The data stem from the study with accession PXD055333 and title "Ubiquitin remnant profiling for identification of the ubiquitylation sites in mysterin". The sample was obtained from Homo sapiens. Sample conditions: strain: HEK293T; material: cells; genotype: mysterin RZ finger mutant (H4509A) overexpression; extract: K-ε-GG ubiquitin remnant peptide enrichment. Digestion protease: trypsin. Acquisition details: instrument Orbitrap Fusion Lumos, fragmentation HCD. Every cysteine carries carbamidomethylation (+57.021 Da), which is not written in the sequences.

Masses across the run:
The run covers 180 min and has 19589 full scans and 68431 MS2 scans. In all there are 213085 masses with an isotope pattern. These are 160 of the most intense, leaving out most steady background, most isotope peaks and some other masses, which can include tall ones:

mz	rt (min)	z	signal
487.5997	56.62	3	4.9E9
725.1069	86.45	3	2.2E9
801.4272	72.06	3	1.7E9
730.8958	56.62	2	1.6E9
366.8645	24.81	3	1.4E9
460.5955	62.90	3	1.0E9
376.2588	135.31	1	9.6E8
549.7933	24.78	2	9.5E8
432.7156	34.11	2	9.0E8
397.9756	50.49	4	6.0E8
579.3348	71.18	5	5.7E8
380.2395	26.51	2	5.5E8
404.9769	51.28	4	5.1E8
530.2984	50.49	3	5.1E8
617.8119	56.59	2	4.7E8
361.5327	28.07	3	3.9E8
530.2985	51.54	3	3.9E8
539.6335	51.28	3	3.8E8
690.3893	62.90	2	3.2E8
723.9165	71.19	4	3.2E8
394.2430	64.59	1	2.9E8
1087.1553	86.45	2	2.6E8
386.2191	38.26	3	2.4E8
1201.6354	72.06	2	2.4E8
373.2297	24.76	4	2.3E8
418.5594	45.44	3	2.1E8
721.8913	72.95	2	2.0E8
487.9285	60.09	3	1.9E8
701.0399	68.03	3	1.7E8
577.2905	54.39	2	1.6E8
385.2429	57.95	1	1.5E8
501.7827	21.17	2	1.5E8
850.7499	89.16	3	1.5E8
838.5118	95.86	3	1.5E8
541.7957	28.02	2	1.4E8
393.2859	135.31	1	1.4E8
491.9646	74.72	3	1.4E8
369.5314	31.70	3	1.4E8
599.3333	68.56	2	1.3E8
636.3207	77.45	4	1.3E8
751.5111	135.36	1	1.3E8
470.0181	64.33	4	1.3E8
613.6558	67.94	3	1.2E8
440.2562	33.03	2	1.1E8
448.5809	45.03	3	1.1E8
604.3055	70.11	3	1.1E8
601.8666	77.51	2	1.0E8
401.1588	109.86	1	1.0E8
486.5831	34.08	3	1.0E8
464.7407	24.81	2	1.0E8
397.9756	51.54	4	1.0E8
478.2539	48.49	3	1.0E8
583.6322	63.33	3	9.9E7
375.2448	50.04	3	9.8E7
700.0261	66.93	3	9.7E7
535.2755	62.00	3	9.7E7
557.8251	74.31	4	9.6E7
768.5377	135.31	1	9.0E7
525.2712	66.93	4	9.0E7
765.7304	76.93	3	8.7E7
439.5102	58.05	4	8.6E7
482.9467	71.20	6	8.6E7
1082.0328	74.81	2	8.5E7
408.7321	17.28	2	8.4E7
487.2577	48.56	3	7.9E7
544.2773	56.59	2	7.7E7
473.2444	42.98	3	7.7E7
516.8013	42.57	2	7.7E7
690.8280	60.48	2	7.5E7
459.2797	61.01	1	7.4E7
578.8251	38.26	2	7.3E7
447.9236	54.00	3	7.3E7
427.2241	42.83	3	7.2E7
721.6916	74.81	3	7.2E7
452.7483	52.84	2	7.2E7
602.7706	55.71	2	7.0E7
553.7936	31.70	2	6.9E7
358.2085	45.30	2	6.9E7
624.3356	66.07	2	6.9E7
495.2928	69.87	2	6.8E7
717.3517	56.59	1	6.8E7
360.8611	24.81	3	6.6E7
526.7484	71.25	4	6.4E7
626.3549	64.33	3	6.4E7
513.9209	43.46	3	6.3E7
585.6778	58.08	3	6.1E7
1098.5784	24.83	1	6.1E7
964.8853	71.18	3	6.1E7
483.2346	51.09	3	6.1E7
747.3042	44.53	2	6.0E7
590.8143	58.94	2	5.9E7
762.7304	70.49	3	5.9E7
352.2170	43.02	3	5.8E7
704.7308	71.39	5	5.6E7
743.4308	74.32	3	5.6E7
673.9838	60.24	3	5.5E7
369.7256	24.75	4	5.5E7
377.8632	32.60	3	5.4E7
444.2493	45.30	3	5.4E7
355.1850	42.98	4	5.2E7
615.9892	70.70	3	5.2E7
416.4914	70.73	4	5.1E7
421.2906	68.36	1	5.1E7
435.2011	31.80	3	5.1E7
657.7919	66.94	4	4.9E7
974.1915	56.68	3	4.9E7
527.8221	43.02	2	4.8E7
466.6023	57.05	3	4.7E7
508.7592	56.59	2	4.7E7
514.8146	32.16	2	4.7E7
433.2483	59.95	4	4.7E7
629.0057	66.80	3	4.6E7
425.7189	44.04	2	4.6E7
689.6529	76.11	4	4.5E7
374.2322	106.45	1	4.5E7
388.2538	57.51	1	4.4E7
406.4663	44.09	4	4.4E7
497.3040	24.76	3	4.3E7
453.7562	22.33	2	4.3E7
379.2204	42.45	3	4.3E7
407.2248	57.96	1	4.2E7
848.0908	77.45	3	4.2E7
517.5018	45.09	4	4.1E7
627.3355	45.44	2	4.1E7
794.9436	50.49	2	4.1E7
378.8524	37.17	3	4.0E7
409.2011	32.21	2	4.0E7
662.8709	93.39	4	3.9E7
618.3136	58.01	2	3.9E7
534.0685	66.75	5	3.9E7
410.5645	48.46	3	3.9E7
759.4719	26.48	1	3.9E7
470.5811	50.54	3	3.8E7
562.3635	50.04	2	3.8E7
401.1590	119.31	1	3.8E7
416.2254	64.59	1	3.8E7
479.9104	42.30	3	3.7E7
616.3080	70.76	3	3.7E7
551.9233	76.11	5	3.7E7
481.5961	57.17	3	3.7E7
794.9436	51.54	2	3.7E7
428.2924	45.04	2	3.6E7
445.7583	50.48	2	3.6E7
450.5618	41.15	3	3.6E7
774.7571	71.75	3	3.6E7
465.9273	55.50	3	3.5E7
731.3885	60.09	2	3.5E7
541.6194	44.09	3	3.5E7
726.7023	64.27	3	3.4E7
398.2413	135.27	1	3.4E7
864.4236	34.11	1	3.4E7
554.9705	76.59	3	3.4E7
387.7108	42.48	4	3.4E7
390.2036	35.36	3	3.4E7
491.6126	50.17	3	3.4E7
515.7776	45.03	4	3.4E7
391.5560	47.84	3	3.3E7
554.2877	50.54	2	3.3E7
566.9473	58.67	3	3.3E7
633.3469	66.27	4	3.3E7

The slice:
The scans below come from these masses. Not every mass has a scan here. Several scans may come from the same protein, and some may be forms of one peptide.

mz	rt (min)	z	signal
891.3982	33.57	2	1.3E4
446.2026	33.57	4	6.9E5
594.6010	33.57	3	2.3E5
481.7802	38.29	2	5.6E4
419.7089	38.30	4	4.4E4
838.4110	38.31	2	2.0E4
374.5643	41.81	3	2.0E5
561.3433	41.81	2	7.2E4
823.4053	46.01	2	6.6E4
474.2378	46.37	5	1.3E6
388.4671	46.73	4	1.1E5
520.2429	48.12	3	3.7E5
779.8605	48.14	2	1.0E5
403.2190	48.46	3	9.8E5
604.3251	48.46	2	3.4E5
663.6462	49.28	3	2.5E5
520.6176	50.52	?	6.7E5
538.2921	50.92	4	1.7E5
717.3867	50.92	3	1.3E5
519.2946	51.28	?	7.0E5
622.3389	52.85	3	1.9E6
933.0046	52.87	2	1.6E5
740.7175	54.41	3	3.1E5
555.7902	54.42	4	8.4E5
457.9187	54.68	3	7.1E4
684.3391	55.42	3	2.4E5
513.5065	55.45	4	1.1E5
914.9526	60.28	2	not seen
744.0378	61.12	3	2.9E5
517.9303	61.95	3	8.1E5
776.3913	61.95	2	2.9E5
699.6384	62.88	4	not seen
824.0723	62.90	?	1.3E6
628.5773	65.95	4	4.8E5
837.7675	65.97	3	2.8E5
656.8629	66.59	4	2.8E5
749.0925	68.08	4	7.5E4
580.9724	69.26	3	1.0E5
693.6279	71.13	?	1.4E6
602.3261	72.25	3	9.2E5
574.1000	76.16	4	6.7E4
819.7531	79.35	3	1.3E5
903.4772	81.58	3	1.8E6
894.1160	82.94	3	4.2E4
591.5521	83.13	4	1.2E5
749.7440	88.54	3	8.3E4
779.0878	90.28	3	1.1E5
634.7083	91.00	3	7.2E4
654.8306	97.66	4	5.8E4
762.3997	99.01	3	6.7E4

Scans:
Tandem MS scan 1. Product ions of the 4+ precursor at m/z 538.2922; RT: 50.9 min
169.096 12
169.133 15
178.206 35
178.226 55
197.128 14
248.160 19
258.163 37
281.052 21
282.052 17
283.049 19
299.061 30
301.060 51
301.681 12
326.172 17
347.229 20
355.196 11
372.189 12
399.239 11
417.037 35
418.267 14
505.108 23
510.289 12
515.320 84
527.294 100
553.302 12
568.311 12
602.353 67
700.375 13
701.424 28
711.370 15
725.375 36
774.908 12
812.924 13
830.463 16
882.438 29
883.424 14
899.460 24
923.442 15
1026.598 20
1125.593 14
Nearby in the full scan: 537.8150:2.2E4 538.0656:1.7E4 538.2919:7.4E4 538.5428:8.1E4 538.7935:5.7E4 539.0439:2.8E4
Explained peaks:
248.16: y2+ +TK
347.23: y3+ +V
418.27: y4+ +A
515.32: y5+ +P
258.16: y5++
602.35: y6+ +S
301.68: y6++
701.42: y7+ +V
830.46: y8+ +E
1026.60: y10+ +PV
399.24: b3+ +ERI
527.29: b4+ +Q
882.44: b7+ +PEE
725.38: b11++
774.91: b12++ +V
169.10: internal PA
169.13: internal PV-CO
197.13: internal PV
326.17: internal PVE
355.20: internal VSPA
372.19: internal EK(gg)
568.31: internal EK(gg)PV
Rank 1: ERIQPEEK(gg)PVEVSPAVTK
Probability: 99%
Source protein: Spartin (SPART, Q8N0X7)

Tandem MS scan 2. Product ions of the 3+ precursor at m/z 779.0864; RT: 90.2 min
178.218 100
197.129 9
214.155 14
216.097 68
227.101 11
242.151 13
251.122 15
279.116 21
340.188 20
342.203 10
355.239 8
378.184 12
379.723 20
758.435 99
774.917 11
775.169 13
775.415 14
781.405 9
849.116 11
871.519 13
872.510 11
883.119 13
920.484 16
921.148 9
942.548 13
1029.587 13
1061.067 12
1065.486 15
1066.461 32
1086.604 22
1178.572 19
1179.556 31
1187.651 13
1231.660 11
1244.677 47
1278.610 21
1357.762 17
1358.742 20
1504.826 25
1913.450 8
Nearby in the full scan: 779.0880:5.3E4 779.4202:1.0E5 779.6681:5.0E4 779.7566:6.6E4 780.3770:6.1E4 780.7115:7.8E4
Explained peaks:
758.44: y5+
379.72: y5++
871.52: y6+ +I
942.55: y7+ +A
1029.59: y8+ +S
1086.60: y9+ +G
1187.65: y10+ +T
1244.68: y11+ +G
1357.76: y12+ +L
1504.83: y13+ +F
216.10: b2+ +SQ
227.10: internal PE
340.19: internal PEI
Rank 1: SQYPEIIFLGTGSAIPMK(gg)IR
Probability: 99%
Source protein: Zinc phosphodiesterase ELAC protein 2 (ELAC2, Q9BQ52)

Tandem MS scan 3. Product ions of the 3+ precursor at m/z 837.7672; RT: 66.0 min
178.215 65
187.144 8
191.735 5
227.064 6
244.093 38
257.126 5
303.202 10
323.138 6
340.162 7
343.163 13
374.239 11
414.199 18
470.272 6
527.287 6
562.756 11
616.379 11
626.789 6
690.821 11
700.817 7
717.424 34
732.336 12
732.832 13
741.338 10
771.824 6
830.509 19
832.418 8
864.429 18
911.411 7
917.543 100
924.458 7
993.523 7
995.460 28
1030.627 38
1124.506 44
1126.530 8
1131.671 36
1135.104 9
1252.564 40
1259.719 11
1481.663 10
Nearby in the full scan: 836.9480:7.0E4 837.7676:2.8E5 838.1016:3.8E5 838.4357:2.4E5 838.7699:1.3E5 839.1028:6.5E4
Explained peaks:
303.20: y3+ +GVK
374.24: y4+ +A
616.38: y5+ +K(gg)
717.42: y6+ +T
830.51: y7+ +I
917.54: y8+ +S
1030.63: y9+ +I
1131.67: y10+ +T
1259.72: y11+ +Q
244.09: b2+ +DQ
343.16: b3+ +V
414.20: b4+ +A
527.29: b5+ +I
864.43: b8+ +HEA
995.46: b9+ +M
1124.51: b10+ +E
562.76: b10++
1252.56: b11+ +Q
626.79: b11++
690.82: b12++ +Q
1481.66: b13+ +T
741.34: b13++
227.06: b2-NH3+
732.34: b13-H2O++
732.83: b13-NH3++
257.13: internal QQ
470.27: internal K(gg)AGV
Rank 1: DQVAIHEAMEQQTISITK(gg)AGVK
Probability: 99%
Source protein: DNA replication licensing factor MCM6 (MCM6, Q14566)

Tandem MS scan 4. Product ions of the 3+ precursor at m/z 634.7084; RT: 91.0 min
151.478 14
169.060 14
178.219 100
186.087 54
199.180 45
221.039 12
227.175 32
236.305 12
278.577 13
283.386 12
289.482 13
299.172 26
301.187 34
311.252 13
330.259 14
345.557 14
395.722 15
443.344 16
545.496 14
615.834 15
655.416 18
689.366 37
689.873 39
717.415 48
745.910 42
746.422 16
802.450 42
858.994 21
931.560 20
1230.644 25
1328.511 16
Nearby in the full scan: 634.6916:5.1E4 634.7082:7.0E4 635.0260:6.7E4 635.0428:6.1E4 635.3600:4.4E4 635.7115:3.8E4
Explained peaks:
301.19: y3+ +PGK
655.42: y6+ +LQL
931.56: y8+ +YL
717.42: y11++ +PYK(gg)
227.18: b2+ +IL
199.18: a2+
Rank 1: ILLEPYK(gg)YLLQLPGK
Probability: 90%
Source protein: Geranylgeranyl pyrophosphate synthase (GGPS1, O95749)

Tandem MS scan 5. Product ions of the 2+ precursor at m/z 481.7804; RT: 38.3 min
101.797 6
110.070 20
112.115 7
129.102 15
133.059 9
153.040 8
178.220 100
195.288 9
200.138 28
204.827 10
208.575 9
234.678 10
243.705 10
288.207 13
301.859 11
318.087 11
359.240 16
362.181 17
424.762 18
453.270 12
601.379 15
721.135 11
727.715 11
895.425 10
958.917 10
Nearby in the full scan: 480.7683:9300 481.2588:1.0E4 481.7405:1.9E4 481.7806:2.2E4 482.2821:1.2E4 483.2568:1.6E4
Explained peaks:
288.21: y2+ +LR
359.24: y3+ +A
601.38: y4+ +K(gg)
362.18: b3+ +(pyro)-QLH
110.07: immonium H
Rank 1: (pyro)-QLHK(gg)ALR
Probability: 98%
Source protein: DNA primase large subunit (PRIM2, P49643)

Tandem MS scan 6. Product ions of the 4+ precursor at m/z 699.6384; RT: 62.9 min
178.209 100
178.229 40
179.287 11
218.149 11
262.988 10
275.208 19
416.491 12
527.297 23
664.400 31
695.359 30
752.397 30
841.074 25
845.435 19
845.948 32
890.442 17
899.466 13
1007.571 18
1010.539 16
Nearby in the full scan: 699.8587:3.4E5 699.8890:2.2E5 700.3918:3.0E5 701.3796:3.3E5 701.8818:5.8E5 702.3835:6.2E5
Explained peaks:
218.15: y2+ +AK
664.40: y6+
1007.57: y8+ +TK(gg)
527.30: b4+
1010.54: b8+
845.44: b15++
752.40: b13-H2O++
Rank 1: ERIQPEEKPVEVSPAVTK(gg)GLYIAK
Probability: 85%
Source protein: Spartin (SPART, Q8N0X7)

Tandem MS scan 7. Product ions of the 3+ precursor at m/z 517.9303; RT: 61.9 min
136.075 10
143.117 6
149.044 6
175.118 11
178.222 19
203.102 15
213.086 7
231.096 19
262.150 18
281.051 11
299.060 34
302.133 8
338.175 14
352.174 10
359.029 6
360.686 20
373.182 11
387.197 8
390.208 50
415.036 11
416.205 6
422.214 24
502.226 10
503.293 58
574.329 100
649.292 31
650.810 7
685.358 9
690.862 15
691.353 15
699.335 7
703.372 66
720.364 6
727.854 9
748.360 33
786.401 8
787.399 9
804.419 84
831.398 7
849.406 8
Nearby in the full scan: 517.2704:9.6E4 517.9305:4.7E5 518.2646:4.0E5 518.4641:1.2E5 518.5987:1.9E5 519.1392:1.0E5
Explained peaks:
175.12: y1+ +R
262.15: y2+ +S
390.21: y3+ +Q
503.29: y4+ +L
574.33: y5+ +A
703.37: y6+ +E
804.42: y7+ +T
387.20: b3+ +SGK(gg)
502.23: b4+ +D
649.29: b5+ +F
748.36: b6+ +V
849.41: b7+ +T
373.18: y3-NH3+
685.36: y6-H2O+
786.40: y7-H2O+
787.40: y7-NH3+
831.40: b7-H2O+
416.21: b7-H2O++
720.36: a6+
203.10: internal TE-CO
213.09: internal TE-H2O
231.10: internal TE
302.13: internal TEA
Rank 1: SGK(gg)DFVTEALQSR
Probability: 99%
Source protein: Phosphomevalonate kinase (PMVK, Q15126)

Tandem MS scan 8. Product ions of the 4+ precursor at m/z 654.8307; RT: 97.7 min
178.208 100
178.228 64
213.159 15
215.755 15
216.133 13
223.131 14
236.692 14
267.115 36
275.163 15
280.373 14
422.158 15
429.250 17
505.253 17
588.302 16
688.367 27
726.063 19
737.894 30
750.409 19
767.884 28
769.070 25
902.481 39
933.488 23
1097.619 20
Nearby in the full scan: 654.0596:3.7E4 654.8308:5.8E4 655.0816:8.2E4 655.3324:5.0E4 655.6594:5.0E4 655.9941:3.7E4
Explained peaks:
933.49: y7+
588.30: y9++ +LE
688.37: y11++ +SI
737.89: y12++ +V
902.48: y14++ +SK(gg)
267.12: a2+
422.16: internal YEE
Rank 1: MYEEFLSK(gg)VSILESLDKWER
Probability: 90%
Source protein: cAMP-dependent protein kinase type I-alpha regulatory subunit (PRKAR1A, P10644)

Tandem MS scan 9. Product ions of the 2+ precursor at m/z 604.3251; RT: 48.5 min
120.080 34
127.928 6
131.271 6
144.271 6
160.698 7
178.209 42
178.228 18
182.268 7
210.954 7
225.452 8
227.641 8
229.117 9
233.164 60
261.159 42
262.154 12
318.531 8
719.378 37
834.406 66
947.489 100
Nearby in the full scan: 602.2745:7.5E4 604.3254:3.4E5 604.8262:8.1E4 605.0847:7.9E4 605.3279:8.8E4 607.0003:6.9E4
Explained peaks:
262.15: y2+ +SR
719.38: y5+ +TNK(gg)
834.41: y6+ +D
947.49: y7+ +L
261.16: b2+ +FL
233.16: a2+
229.12: internal LD
120.08: immonium F
Rank 1: FLLDTNK(gg)SR
Probability: 99%
Source protein: DNA replication licensing factor MCM6 (MCM6, Q14566)

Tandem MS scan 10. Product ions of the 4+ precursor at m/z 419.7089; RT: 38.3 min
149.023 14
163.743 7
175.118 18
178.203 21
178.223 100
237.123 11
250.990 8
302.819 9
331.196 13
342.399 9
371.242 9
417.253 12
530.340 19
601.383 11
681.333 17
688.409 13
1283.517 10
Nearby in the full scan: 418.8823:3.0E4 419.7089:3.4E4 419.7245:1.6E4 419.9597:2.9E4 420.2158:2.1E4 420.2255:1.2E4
Explained peaks:
175.12: y1+ +R
417.25: y2+ +K(gg)
530.34: y3+ +L
601.38: y4+ +A
688.41: y5+ +S
Rank 1: KVEEEEDESALK(gg)R
Probability: 90%
Source protein: DNA replication licensing factor MCM6 (MCM6, Q14566)

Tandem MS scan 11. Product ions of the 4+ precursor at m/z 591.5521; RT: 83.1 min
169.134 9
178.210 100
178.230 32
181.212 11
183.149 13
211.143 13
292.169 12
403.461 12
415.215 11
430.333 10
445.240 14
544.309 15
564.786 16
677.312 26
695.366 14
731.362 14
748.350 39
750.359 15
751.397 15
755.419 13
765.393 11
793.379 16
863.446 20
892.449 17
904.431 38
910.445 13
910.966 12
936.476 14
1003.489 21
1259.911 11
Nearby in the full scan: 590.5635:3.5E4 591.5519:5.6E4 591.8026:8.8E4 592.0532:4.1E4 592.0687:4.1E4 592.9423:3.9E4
Explained peaks:
415.22: y3+ +HMK
677.31: y5+ +FD
748.35: y6+ +A
904.43: y8+ +GV
1003.49: y9+ +V
731.36: y12++ +SEK(gg)
910.45: y15++ +PNF
544.31: b5+
755.42: b7+ +PN
169.13: a2+
Rank 1: VPLFSPNFSEK(gg)VGVAFDHMK
Probability: 90%
Source protein: Zinc phosphodiesterase ELAC protein 2 (ELAC2, Q9BQ52)

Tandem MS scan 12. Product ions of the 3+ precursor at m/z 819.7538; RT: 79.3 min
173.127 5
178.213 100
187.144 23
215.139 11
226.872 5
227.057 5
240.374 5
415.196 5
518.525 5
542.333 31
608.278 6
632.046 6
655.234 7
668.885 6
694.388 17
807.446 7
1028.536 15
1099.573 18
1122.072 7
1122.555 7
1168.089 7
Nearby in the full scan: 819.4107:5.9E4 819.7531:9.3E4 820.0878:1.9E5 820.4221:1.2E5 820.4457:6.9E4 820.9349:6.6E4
Explained peaks:
542.33: y5+
1028.54: y10+
1099.57: y11+ +A
1122.07: y21++
215.14: b2+ +TI
187.14: a2+
Rank 1: TISPMVMDAK(gg)AVAGNISDPGLQK
Probability: 60%
Source protein: Vinculin (VCL, P18206), if the peptide is right

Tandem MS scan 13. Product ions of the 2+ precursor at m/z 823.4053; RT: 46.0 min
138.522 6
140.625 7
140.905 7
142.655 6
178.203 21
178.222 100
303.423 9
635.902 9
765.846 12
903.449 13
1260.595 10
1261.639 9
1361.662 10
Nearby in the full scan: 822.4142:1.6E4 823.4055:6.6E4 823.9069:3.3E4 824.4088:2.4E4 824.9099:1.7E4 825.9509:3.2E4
Explained peaks:
903.45: y7+
1260.60: y10+ +DEL
1361.66: y11+ +T
Rank 1: GLNTDELGQK(gg)EEAK
Probability: 55%
Source protein: Spartin (SPART, Q8N0X7), if the peptide is right

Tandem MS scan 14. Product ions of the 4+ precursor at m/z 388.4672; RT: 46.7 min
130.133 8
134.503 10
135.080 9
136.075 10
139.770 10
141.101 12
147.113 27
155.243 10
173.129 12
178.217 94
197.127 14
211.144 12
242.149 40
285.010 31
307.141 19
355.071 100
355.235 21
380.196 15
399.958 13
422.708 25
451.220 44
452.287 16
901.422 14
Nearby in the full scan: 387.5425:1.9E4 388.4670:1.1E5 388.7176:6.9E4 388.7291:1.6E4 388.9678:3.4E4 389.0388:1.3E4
Explained peaks:
147.11: y1+ +K
307.14: y2+ +C
901.42: y6+
451.22: y6++
242.15: b2+ +IQ
355.24: b3+ +L
452.29: b4+ +P
Rank 1: IQLPVVSK(gg)QHCK
Probability: 99%
Source protein: Proliferation marker protein Ki-67 (MKI67, P46013)

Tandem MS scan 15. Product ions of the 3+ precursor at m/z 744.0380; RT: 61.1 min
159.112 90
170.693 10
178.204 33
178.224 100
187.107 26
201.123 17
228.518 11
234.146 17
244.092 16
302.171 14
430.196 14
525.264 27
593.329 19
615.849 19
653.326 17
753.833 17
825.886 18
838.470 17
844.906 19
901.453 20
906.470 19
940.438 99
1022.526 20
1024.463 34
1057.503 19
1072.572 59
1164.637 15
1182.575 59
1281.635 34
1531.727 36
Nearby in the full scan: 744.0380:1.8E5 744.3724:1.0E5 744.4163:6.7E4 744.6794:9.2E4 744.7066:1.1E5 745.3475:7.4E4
Explained peaks:
234.15: y2+ +SK
525.26: y4+ +YQ
653.33: y5+ +Q
940.44: y8+ +GTE
1182.58: y9+ +K(gg)
1281.64: y10+ +V
1531.73: y12+ +SY
187.11: b2+ +SV
430.20: b4+ +EN
844.91: b15-NH3++
159.11: a2+
244.09: internal EN
Rank 1: SVENLGVSYVK(gg)GTEQYQSK
Probability: 99%
Source protein: DNA primase large subunit (PRIM2, P49643)

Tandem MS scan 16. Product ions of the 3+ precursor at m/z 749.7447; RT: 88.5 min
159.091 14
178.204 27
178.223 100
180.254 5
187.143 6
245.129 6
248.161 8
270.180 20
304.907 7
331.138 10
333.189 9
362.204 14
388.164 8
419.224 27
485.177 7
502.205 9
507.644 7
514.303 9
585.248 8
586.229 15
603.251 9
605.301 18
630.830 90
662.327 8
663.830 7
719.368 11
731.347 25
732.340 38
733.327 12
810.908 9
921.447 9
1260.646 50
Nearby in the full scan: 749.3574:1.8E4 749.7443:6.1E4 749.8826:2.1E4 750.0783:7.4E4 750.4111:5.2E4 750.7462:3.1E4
Explained peaks:
719.37: y7+
921.45: y9+ +TT
1260.65: y11+ +PK(gg)
630.83: y11++
810.91: y15++
270.18: b3+ +GVL
514.30: b5+ +LM
Rank 1: GVLLMLFGGVPK(gg)TTGEGTSLR
Probability: 90%
Source protein: DNA replication licensing factor MCM6 (MCM6, Q14566)

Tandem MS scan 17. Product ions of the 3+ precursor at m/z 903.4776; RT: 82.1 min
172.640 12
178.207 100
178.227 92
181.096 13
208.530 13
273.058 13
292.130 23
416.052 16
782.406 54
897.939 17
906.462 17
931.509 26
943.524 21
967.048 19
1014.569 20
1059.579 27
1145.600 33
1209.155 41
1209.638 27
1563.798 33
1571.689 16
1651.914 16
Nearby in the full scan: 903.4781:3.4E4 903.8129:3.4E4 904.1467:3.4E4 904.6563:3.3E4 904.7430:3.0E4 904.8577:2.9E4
Explained peaks:
943.52: y9+
1014.57: y10+ +A
1145.60: y11+ +M
1059.58: y21++
1209.16: y23++ +GK(gg)
292.13: b2+ +YQ
Rank 1: YQGK(gg)ADAPVALVVHMAPASVLVDSR
Probability: 60%
Source protein: Zinc phosphodiesterase ELAC protein 2 (ELAC2, Q9BQ52), if the peptide is right

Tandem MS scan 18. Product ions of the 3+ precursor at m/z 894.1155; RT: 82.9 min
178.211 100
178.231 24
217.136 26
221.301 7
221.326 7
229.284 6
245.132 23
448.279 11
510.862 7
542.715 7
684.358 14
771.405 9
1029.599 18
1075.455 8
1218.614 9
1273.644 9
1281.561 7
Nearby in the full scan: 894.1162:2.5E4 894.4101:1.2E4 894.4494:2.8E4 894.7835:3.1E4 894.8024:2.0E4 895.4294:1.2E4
Explained peaks:
448.28: y4+
1029.60: y8+
1218.61: y20++
245.13: b2+ +MI
217.14: a2+
Rank 1: MIVSDIMQQAQYDQPLEK(gg)STKL
Probability: 50%
Close rivals: MIVSDIMQQAQYDQPLEKSTK(gg)L - 10%
Source protein: A-kinase anchor protein 10, mitochondrial (AKAP10, O43572), if the peptide is right

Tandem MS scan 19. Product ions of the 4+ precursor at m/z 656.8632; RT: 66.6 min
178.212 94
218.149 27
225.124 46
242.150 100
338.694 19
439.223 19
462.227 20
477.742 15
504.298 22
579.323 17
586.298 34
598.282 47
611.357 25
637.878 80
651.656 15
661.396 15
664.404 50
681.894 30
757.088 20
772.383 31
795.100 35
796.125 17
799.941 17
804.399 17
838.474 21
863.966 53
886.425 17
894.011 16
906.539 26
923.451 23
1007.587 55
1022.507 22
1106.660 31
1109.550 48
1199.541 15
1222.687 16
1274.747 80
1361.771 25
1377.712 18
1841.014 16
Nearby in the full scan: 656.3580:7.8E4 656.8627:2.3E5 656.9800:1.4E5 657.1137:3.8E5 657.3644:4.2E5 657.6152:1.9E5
Explained peaks:
218.15: y2+ +AK
664.40: y6+
906.54: y7+ +K(gg)
1007.59: y8+ +T
504.30: y8++
1106.66: y9+ +V
1274.75: y11+ +PA
637.88: y11++
1361.77: y12+ +S
795.10: y20+++
242.15: b2+ +IQ
225.12: b2-NH3+
598.28: internal PEEK(gg)
Rank 1: IQPEEK(gg)PVEVSPAVTK(gg)GLYIAK
Probability: 35%
Source protein: Spartin (SPART, Q8N0X7), if the peptide is right

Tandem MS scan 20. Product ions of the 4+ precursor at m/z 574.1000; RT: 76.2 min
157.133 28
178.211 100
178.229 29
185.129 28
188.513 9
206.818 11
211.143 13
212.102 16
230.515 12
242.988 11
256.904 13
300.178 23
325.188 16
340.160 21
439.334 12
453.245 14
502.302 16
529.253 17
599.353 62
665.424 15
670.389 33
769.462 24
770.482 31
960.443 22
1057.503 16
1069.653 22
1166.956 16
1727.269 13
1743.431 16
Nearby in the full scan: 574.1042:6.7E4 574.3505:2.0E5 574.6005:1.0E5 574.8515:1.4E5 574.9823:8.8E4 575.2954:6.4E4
Explained peaks:
502.30: y4+
599.35: y5+ +P
300.18: y5++
670.39: y6+ +A
769.46: y7+ +V
185.13: b2+ +AL
325.19: b4-H2O+
157.13: a2+
340.16: internal PNQ
453.25: internal PNQL
Rank 1: ALASLGK(gg)PLHPLLVVAPNQLK
Probability: 90%
Source protein: Zinc phosphodiesterase ELAC protein 2 (ELAC2, Q9BQ52)

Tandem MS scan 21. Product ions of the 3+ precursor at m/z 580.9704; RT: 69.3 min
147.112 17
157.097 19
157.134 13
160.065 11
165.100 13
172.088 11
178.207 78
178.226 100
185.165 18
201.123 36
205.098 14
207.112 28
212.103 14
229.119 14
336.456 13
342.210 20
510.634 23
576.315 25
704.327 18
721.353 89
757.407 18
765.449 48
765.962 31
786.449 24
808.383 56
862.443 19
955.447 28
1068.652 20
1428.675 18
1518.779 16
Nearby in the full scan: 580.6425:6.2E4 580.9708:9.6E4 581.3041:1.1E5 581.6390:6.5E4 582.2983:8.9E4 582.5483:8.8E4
Explained peaks:
147.11: y1+ +K
721.35: y6+
808.38: y7+ +S
955.45: y8+ +F
576.32: b4+
786.45: b6+ +PL
704.33: y6-NH3+
207.11: a2+
Rank 1: YAK(gg)VPLFSPNFSEK
Probability: 90%
Source protein: Zinc phosphodiesterase ELAC protein 2 (ELAC2, Q9BQ52)

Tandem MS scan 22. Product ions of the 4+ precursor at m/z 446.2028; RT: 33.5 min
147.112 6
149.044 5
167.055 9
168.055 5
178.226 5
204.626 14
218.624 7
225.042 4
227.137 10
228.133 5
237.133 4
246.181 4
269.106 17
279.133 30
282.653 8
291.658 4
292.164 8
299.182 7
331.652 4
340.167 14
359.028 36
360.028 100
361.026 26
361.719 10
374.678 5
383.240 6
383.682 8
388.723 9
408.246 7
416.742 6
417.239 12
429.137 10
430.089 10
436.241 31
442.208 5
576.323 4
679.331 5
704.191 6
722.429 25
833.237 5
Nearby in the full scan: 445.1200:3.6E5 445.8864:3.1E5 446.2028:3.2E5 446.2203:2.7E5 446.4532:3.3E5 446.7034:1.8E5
Explained peaks:
147.11: y1+ +K
246.18: y2+ +V
383.24: y3+ +H
722.43: y5+ +PK(gg)
361.72: y5++
269.11: b2+ +MH
429.14: b3+ +C
704.19: b5+ +CD
833.24: b6+ +E
417.24: y6-NH3++
576.32: internal PK(gg)HV
Rank 1: MHCCDEVQPK(gg)HVK
Probability: 99%
Source protein: DNA replication licensing factor MCM6 (MCM6, Q14566)

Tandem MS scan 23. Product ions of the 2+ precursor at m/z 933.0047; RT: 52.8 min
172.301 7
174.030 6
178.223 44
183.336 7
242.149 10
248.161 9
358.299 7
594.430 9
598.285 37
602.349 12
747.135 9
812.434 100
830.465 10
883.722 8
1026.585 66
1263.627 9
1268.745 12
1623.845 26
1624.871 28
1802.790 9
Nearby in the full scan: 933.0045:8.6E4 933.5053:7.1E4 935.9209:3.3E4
Compared with scan 1, the neutral mass is about 285.14 Da lighter. Recurring here: that scan's y2+, y6+, y8+ and y10+. Moved by the same mass: scan 1's b4+ to 242.15 (b2+ here).
Explained peaks:
248.16: y2+ +TK
602.35: y6+
830.47: y8+ +EV
1026.59: y10+ +PV
1623.85: y14+
812.43: y14++
242.15: b2+ +IQ
598.29: internal PEEK(gg)
Rank 1: IQPEEK(gg)PVEVSPAVTK
Probability: 90%
Source protein: Spartin (SPART, Q8N0X7)

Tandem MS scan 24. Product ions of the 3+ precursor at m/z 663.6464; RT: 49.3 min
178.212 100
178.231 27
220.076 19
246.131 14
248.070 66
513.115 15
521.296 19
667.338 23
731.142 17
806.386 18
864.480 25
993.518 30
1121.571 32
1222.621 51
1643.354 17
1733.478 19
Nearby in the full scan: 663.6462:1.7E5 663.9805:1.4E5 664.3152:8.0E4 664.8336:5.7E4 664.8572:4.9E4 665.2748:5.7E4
Explained peaks:
521.30: y5+
864.48: y7+ +TK(gg)
993.52: y8+ +E
1121.57: y9+ +Q
1222.62: y10+ +T
248.07: b2+ +SC
667.34: y11-NH3++
806.39: y13-NH3++
220.08: a2+
Rank 1: SCLDYQTQETK(gg)SSLSK
Probability: 90%
Source protein: A-kinase anchor protein 10, mitochondrial (AKAP10, O43572)

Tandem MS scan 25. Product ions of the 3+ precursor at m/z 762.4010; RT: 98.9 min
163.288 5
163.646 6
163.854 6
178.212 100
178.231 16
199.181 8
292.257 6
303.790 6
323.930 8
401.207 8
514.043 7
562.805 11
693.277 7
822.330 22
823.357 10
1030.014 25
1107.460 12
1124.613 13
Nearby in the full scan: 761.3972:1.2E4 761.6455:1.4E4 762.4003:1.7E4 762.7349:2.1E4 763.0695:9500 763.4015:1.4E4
Explained peaks:
693.28: y5+
822.33: y6+ +E
1107.46: y9+ +GDI
1030.01: y17++
199.18: a2+
Rank 1: LIPPLK(gg)ALFAGDIEEMEER
Probability: 60%
Source protein: Zinc phosphodiesterase ELAC protein 2 (ELAC2, Q9BQ52), if the peptide is right

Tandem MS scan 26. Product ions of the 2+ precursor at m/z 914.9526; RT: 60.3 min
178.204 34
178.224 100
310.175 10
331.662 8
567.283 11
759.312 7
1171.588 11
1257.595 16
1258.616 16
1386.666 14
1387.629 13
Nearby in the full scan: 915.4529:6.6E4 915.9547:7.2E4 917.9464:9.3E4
Explained peaks:
310.18: y2+ +YK
567.28: y4+ +EQ
1257.60: y10+
1386.67: y11+ +E
Rank 1: ISK(gg)ESEDFIVEQYK
Probability: 90%
Source protein: DNA replication licensing factor MCM6 (MCM6, Q14566)

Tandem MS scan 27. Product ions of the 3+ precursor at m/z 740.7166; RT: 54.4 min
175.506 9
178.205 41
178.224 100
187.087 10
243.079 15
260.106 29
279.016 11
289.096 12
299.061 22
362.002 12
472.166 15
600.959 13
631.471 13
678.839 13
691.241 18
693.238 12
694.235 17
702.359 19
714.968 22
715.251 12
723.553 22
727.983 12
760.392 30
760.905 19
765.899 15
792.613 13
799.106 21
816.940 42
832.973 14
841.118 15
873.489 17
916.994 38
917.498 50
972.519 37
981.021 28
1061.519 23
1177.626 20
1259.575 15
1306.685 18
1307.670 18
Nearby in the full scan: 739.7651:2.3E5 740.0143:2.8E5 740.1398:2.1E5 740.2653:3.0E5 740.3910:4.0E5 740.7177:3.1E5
Explained peaks:
1177.63: y9+
1306.69: y10+ +E
760.39: y12++ +NV
816.94: y13++ +I
873.49: y14++ +L
916.99: y15++ +S
981.02: y16++ +Q
260.11: b2+ +VC
972.52: y16-NH3++
917.50: y15++ isotope
Rank 1: VCQSLINVEGKMHQHVVK(gg)
Probability: 90%
Source protein: Type 1 phosphatidylinositol 4,5-bisphosphate 4-phosphatase (PIP4P1, Q86T03)

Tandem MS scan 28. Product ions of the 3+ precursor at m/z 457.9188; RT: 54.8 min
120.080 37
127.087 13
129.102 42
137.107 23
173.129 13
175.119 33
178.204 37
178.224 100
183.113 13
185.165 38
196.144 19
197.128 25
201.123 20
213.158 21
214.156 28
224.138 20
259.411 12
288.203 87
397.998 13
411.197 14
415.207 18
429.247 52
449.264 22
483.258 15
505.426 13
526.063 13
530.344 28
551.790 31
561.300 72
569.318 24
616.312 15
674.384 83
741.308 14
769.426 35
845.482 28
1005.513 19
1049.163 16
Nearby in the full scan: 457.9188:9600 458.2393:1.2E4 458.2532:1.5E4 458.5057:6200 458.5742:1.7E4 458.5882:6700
Explained peaks:
175.12: y1+ +R
530.34: y3+ +LK(gg)
845.48: y6+ +SDI
1005.51: y7+ +C
551.79: y8++ +P
213.16: b2+ +VL
185.17: a2+
Rank 1: VLGPCSDILK(gg)R
Probability: 98%
Source protein: cAMP-dependent protein kinase type I-alpha regulatory subunit (PRKAR1A, P10644)

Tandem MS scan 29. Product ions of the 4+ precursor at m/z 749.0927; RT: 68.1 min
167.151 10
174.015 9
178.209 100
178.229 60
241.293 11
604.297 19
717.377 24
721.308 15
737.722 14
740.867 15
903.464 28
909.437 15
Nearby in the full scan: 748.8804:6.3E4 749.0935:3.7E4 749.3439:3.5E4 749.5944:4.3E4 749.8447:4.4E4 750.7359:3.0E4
Explained peaks:
604.30: y5+
717.38: y6+ +I
903.46: y7+ +W
721.31: b13-H2O++
Rank 1: NPGNQAAYEHFETM(ox)K(gg)NQWIDNVEK
Probability: 60%
Source protein: Vinculin (VCL, P18206), if the peptide is right

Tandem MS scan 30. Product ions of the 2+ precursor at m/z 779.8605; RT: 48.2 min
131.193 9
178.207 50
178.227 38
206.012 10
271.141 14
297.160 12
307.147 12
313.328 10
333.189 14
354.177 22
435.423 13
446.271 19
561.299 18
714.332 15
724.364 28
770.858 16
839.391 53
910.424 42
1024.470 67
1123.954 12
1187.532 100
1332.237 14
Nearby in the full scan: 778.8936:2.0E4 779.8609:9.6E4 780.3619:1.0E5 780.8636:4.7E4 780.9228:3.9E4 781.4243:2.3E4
Explained peaks:
333.19: y3+ +SAR
446.27: y4+ +L
561.30: y5+ +D
724.36: y6+ +Y
839.39: y7+ +D
910.42: y8+ +A
1024.47: y9+ +N
1187.53: y10+ +Y
354.18: b2-H2O+
770.86: prec-H2O++
Rank 1: EK(gg)YNADYDLSAR
Probability: 99%
Source protein: Metaxin-1 (MTX1, Q13505)

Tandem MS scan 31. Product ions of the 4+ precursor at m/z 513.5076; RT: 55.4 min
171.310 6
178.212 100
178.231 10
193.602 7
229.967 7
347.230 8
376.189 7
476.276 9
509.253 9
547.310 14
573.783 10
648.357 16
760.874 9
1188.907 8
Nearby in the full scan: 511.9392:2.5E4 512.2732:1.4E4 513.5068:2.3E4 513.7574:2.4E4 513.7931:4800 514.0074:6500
Explained peaks:
347.23: y3+ +SIK
476.28: y4+ +E
547.31: y5+ +A
648.36: y6+ +T
573.78: b9++
Rank 1: FGGK(gg)ELRDEEQTAESIK
Probability: 90%
Source protein: DNA replication licensing factor MCM6 (MCM6, Q14566)

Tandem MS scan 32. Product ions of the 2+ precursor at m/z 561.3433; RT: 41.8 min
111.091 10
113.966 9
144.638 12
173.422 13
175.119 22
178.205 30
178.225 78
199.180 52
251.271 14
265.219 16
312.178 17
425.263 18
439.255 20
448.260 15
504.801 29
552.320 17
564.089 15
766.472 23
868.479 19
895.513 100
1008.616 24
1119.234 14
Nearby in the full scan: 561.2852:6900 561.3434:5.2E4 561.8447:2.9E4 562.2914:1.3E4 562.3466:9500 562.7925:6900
Explained peaks:
175.12: y1+ +R
312.18: y2+ +H
425.26: y3+ +I
766.47: y5+ +K(gg)V
895.51: y6+ +E
448.26: y6++
504.80: y7++ +I
439.26: y6-H2O++
199.18: a2+
Rank 1: IIEK(gg)VIHR
Probability: 99%
Source protein: DNA replication licensing factor MCM6 (MCM6, Q14566)

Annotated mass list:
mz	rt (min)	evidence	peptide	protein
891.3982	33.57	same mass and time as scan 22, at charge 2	MHCCDEVQPK(gg)HVK	MCM6
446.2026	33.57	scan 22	MHCCDEVQPK(gg)HVK	MCM6
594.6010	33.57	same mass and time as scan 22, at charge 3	MHCCDEVQPK(gg)HVK	MCM6
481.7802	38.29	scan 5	(pyro)-QLHK(gg)ALR	PRIM2
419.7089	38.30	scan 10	KVEEEEDESALK(gg)R	MCM6
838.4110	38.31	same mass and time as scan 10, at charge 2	KVEEEEDESALK(gg)R	MCM6
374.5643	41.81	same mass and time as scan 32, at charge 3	IIEK(gg)VIHR	MCM6
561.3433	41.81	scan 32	IIEK(gg)VIHR	MCM6
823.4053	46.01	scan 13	GLNTDELGQK(gg)EEAK (uncertain)	SPART, if the peptide is right
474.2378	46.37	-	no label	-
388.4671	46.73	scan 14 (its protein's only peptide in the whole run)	IQLPVVSK(gg)QHCK	MKI67 (rests on one peptide)
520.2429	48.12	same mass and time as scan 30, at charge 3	EK(gg)YNADYDLSAR	MTX1
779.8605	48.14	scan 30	EK(gg)YNADYDLSAR	MTX1
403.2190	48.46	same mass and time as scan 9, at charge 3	FLLDTNK(gg)SR	MCM6
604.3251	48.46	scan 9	FLLDTNK(gg)SR	MCM6
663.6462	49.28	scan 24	SCLDYQTQETK(gg)SSLSK	AKAP10
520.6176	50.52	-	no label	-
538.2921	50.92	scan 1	ERIQPEEK(gg)PVEVSPAVTK	SPART
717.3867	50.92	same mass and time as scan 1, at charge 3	ERIQPEEK(gg)PVEVSPAVTK	SPART
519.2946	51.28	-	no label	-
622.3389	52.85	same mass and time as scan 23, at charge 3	IQPEEK(gg)PVEVSPAVTK	SPART
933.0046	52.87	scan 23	IQPEEK(gg)PVEVSPAVTK	SPART
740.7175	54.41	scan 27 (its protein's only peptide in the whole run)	VCQSLINVEGKMHQHVVK(gg)	PIP4P1 (rests on one peptide)
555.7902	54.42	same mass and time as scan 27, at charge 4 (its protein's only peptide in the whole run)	VCQSLINVEGKMHQHVVK(gg)	PIP4P1 (rests on one peptide)
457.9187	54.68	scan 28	VLGPCSDILK(gg)R	PRKAR1A
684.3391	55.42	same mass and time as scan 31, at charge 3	FGGK(gg)ELRDEEQTAESIK	MCM6
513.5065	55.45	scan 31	FGGK(gg)ELRDEEQTAESIK	MCM6
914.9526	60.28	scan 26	ISK(gg)ESEDFIVEQYK	MCM6
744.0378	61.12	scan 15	SVENLGVSYVK(gg)GTEQYQSK	PRIM2
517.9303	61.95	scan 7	SGK(gg)DFVTEALQSR	PMVK
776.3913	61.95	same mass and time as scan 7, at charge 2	SGK(gg)DFVTEALQSR	PMVK
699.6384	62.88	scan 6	ERIQPEEKPVEVSPAVTK(gg)GLYIAK	SPART
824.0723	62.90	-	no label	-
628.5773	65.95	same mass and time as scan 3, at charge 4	DQVAIHEAMEQQTISITK(gg)AGVK	MCM6
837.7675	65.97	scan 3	DQVAIHEAMEQQTISITK(gg)AGVK	MCM6
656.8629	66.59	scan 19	IQPEEK(gg)PVEVSPAVTK(gg)GLYIAK (only a guess)	SPART, if the peptide is right
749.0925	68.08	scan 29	NPGNQAAYEHFETM(ox)K(gg)NQWIDNVEK (uncertain)	VCL, if the peptide is right
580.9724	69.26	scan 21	YAK(gg)VPLFSPNFSEK	ELAC2
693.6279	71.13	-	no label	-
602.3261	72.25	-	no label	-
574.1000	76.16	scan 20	ALASLGK(gg)PLHPLLVVAPNQLK	ELAC2
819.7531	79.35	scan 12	TISPMVMDAK(gg)AVAGNISDPGLQK (uncertain)	VCL, if the peptide is right
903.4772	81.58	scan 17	YQGK(gg)ADAPVALVVHMAPASVLVDSR (uncertain)	ELAC2, if the peptide is right
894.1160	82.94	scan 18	MIVSDIMQQAQYDQPLEK(gg)STKL (only a guess)	AKAP10, if the peptide is right
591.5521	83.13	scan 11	VPLFSPNFSEK(gg)VGVAFDHMK	ELAC2
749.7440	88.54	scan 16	GVLLMLFGGVPK(gg)TTGEGTSLR	MCM6
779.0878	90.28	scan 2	SQYPEIIFLGTGSAIPMK(gg)IR	ELAC2
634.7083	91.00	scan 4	ILLEPYK(gg)YLLQLPGK	GGPS1
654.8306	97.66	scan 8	MYEEFLSK(gg)VSILESLDKWER	PRKAR1A
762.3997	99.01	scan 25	LIPPLK(gg)ALFAGDIEEMEER (uncertain)	ELAC2, if the peptide is right

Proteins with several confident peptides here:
- Scans 1, 6 and 23: 3 peptides of Spartin (SPART, Q8N0X7). These scans cover residues 458-481 of its 666 residues. Scans 13 and 19 may belong here too.
- Scans 2, 11, 20 and 21: 4 peptides of Zinc phosphodiesterase ELAC protein 2 (ELAC2, Q9BQ52). These scans cover residues 478-497, 565-585 and 729-751 of its 826 residues. Scans 17 and 25 may belong here too.
- Scans 3, 9, 10, 16, 22, 26, 31 and 32: 8 peptides of DNA replication licensing factor MCM6 (MCM6, Q14566). These scans cover residues 191-199, 310-326, 367-387, 469-490, 586-599, 634-646, 733-745 and 772-779 of its 821 residues.
- Scans 5 and 15: 2 peptides of DNA primase large subunit (PRIM2, P49643). These scans cover residues 55-73 and 290-296 of its 509 residues.
- Scans 8 and 28: 2 peptides of cAMP-dependent protein kinase type I-alpha regulatory subunit (PRKAR1A, P10644). These scans cover residues 245-264 and 358-368 of its 381 residues.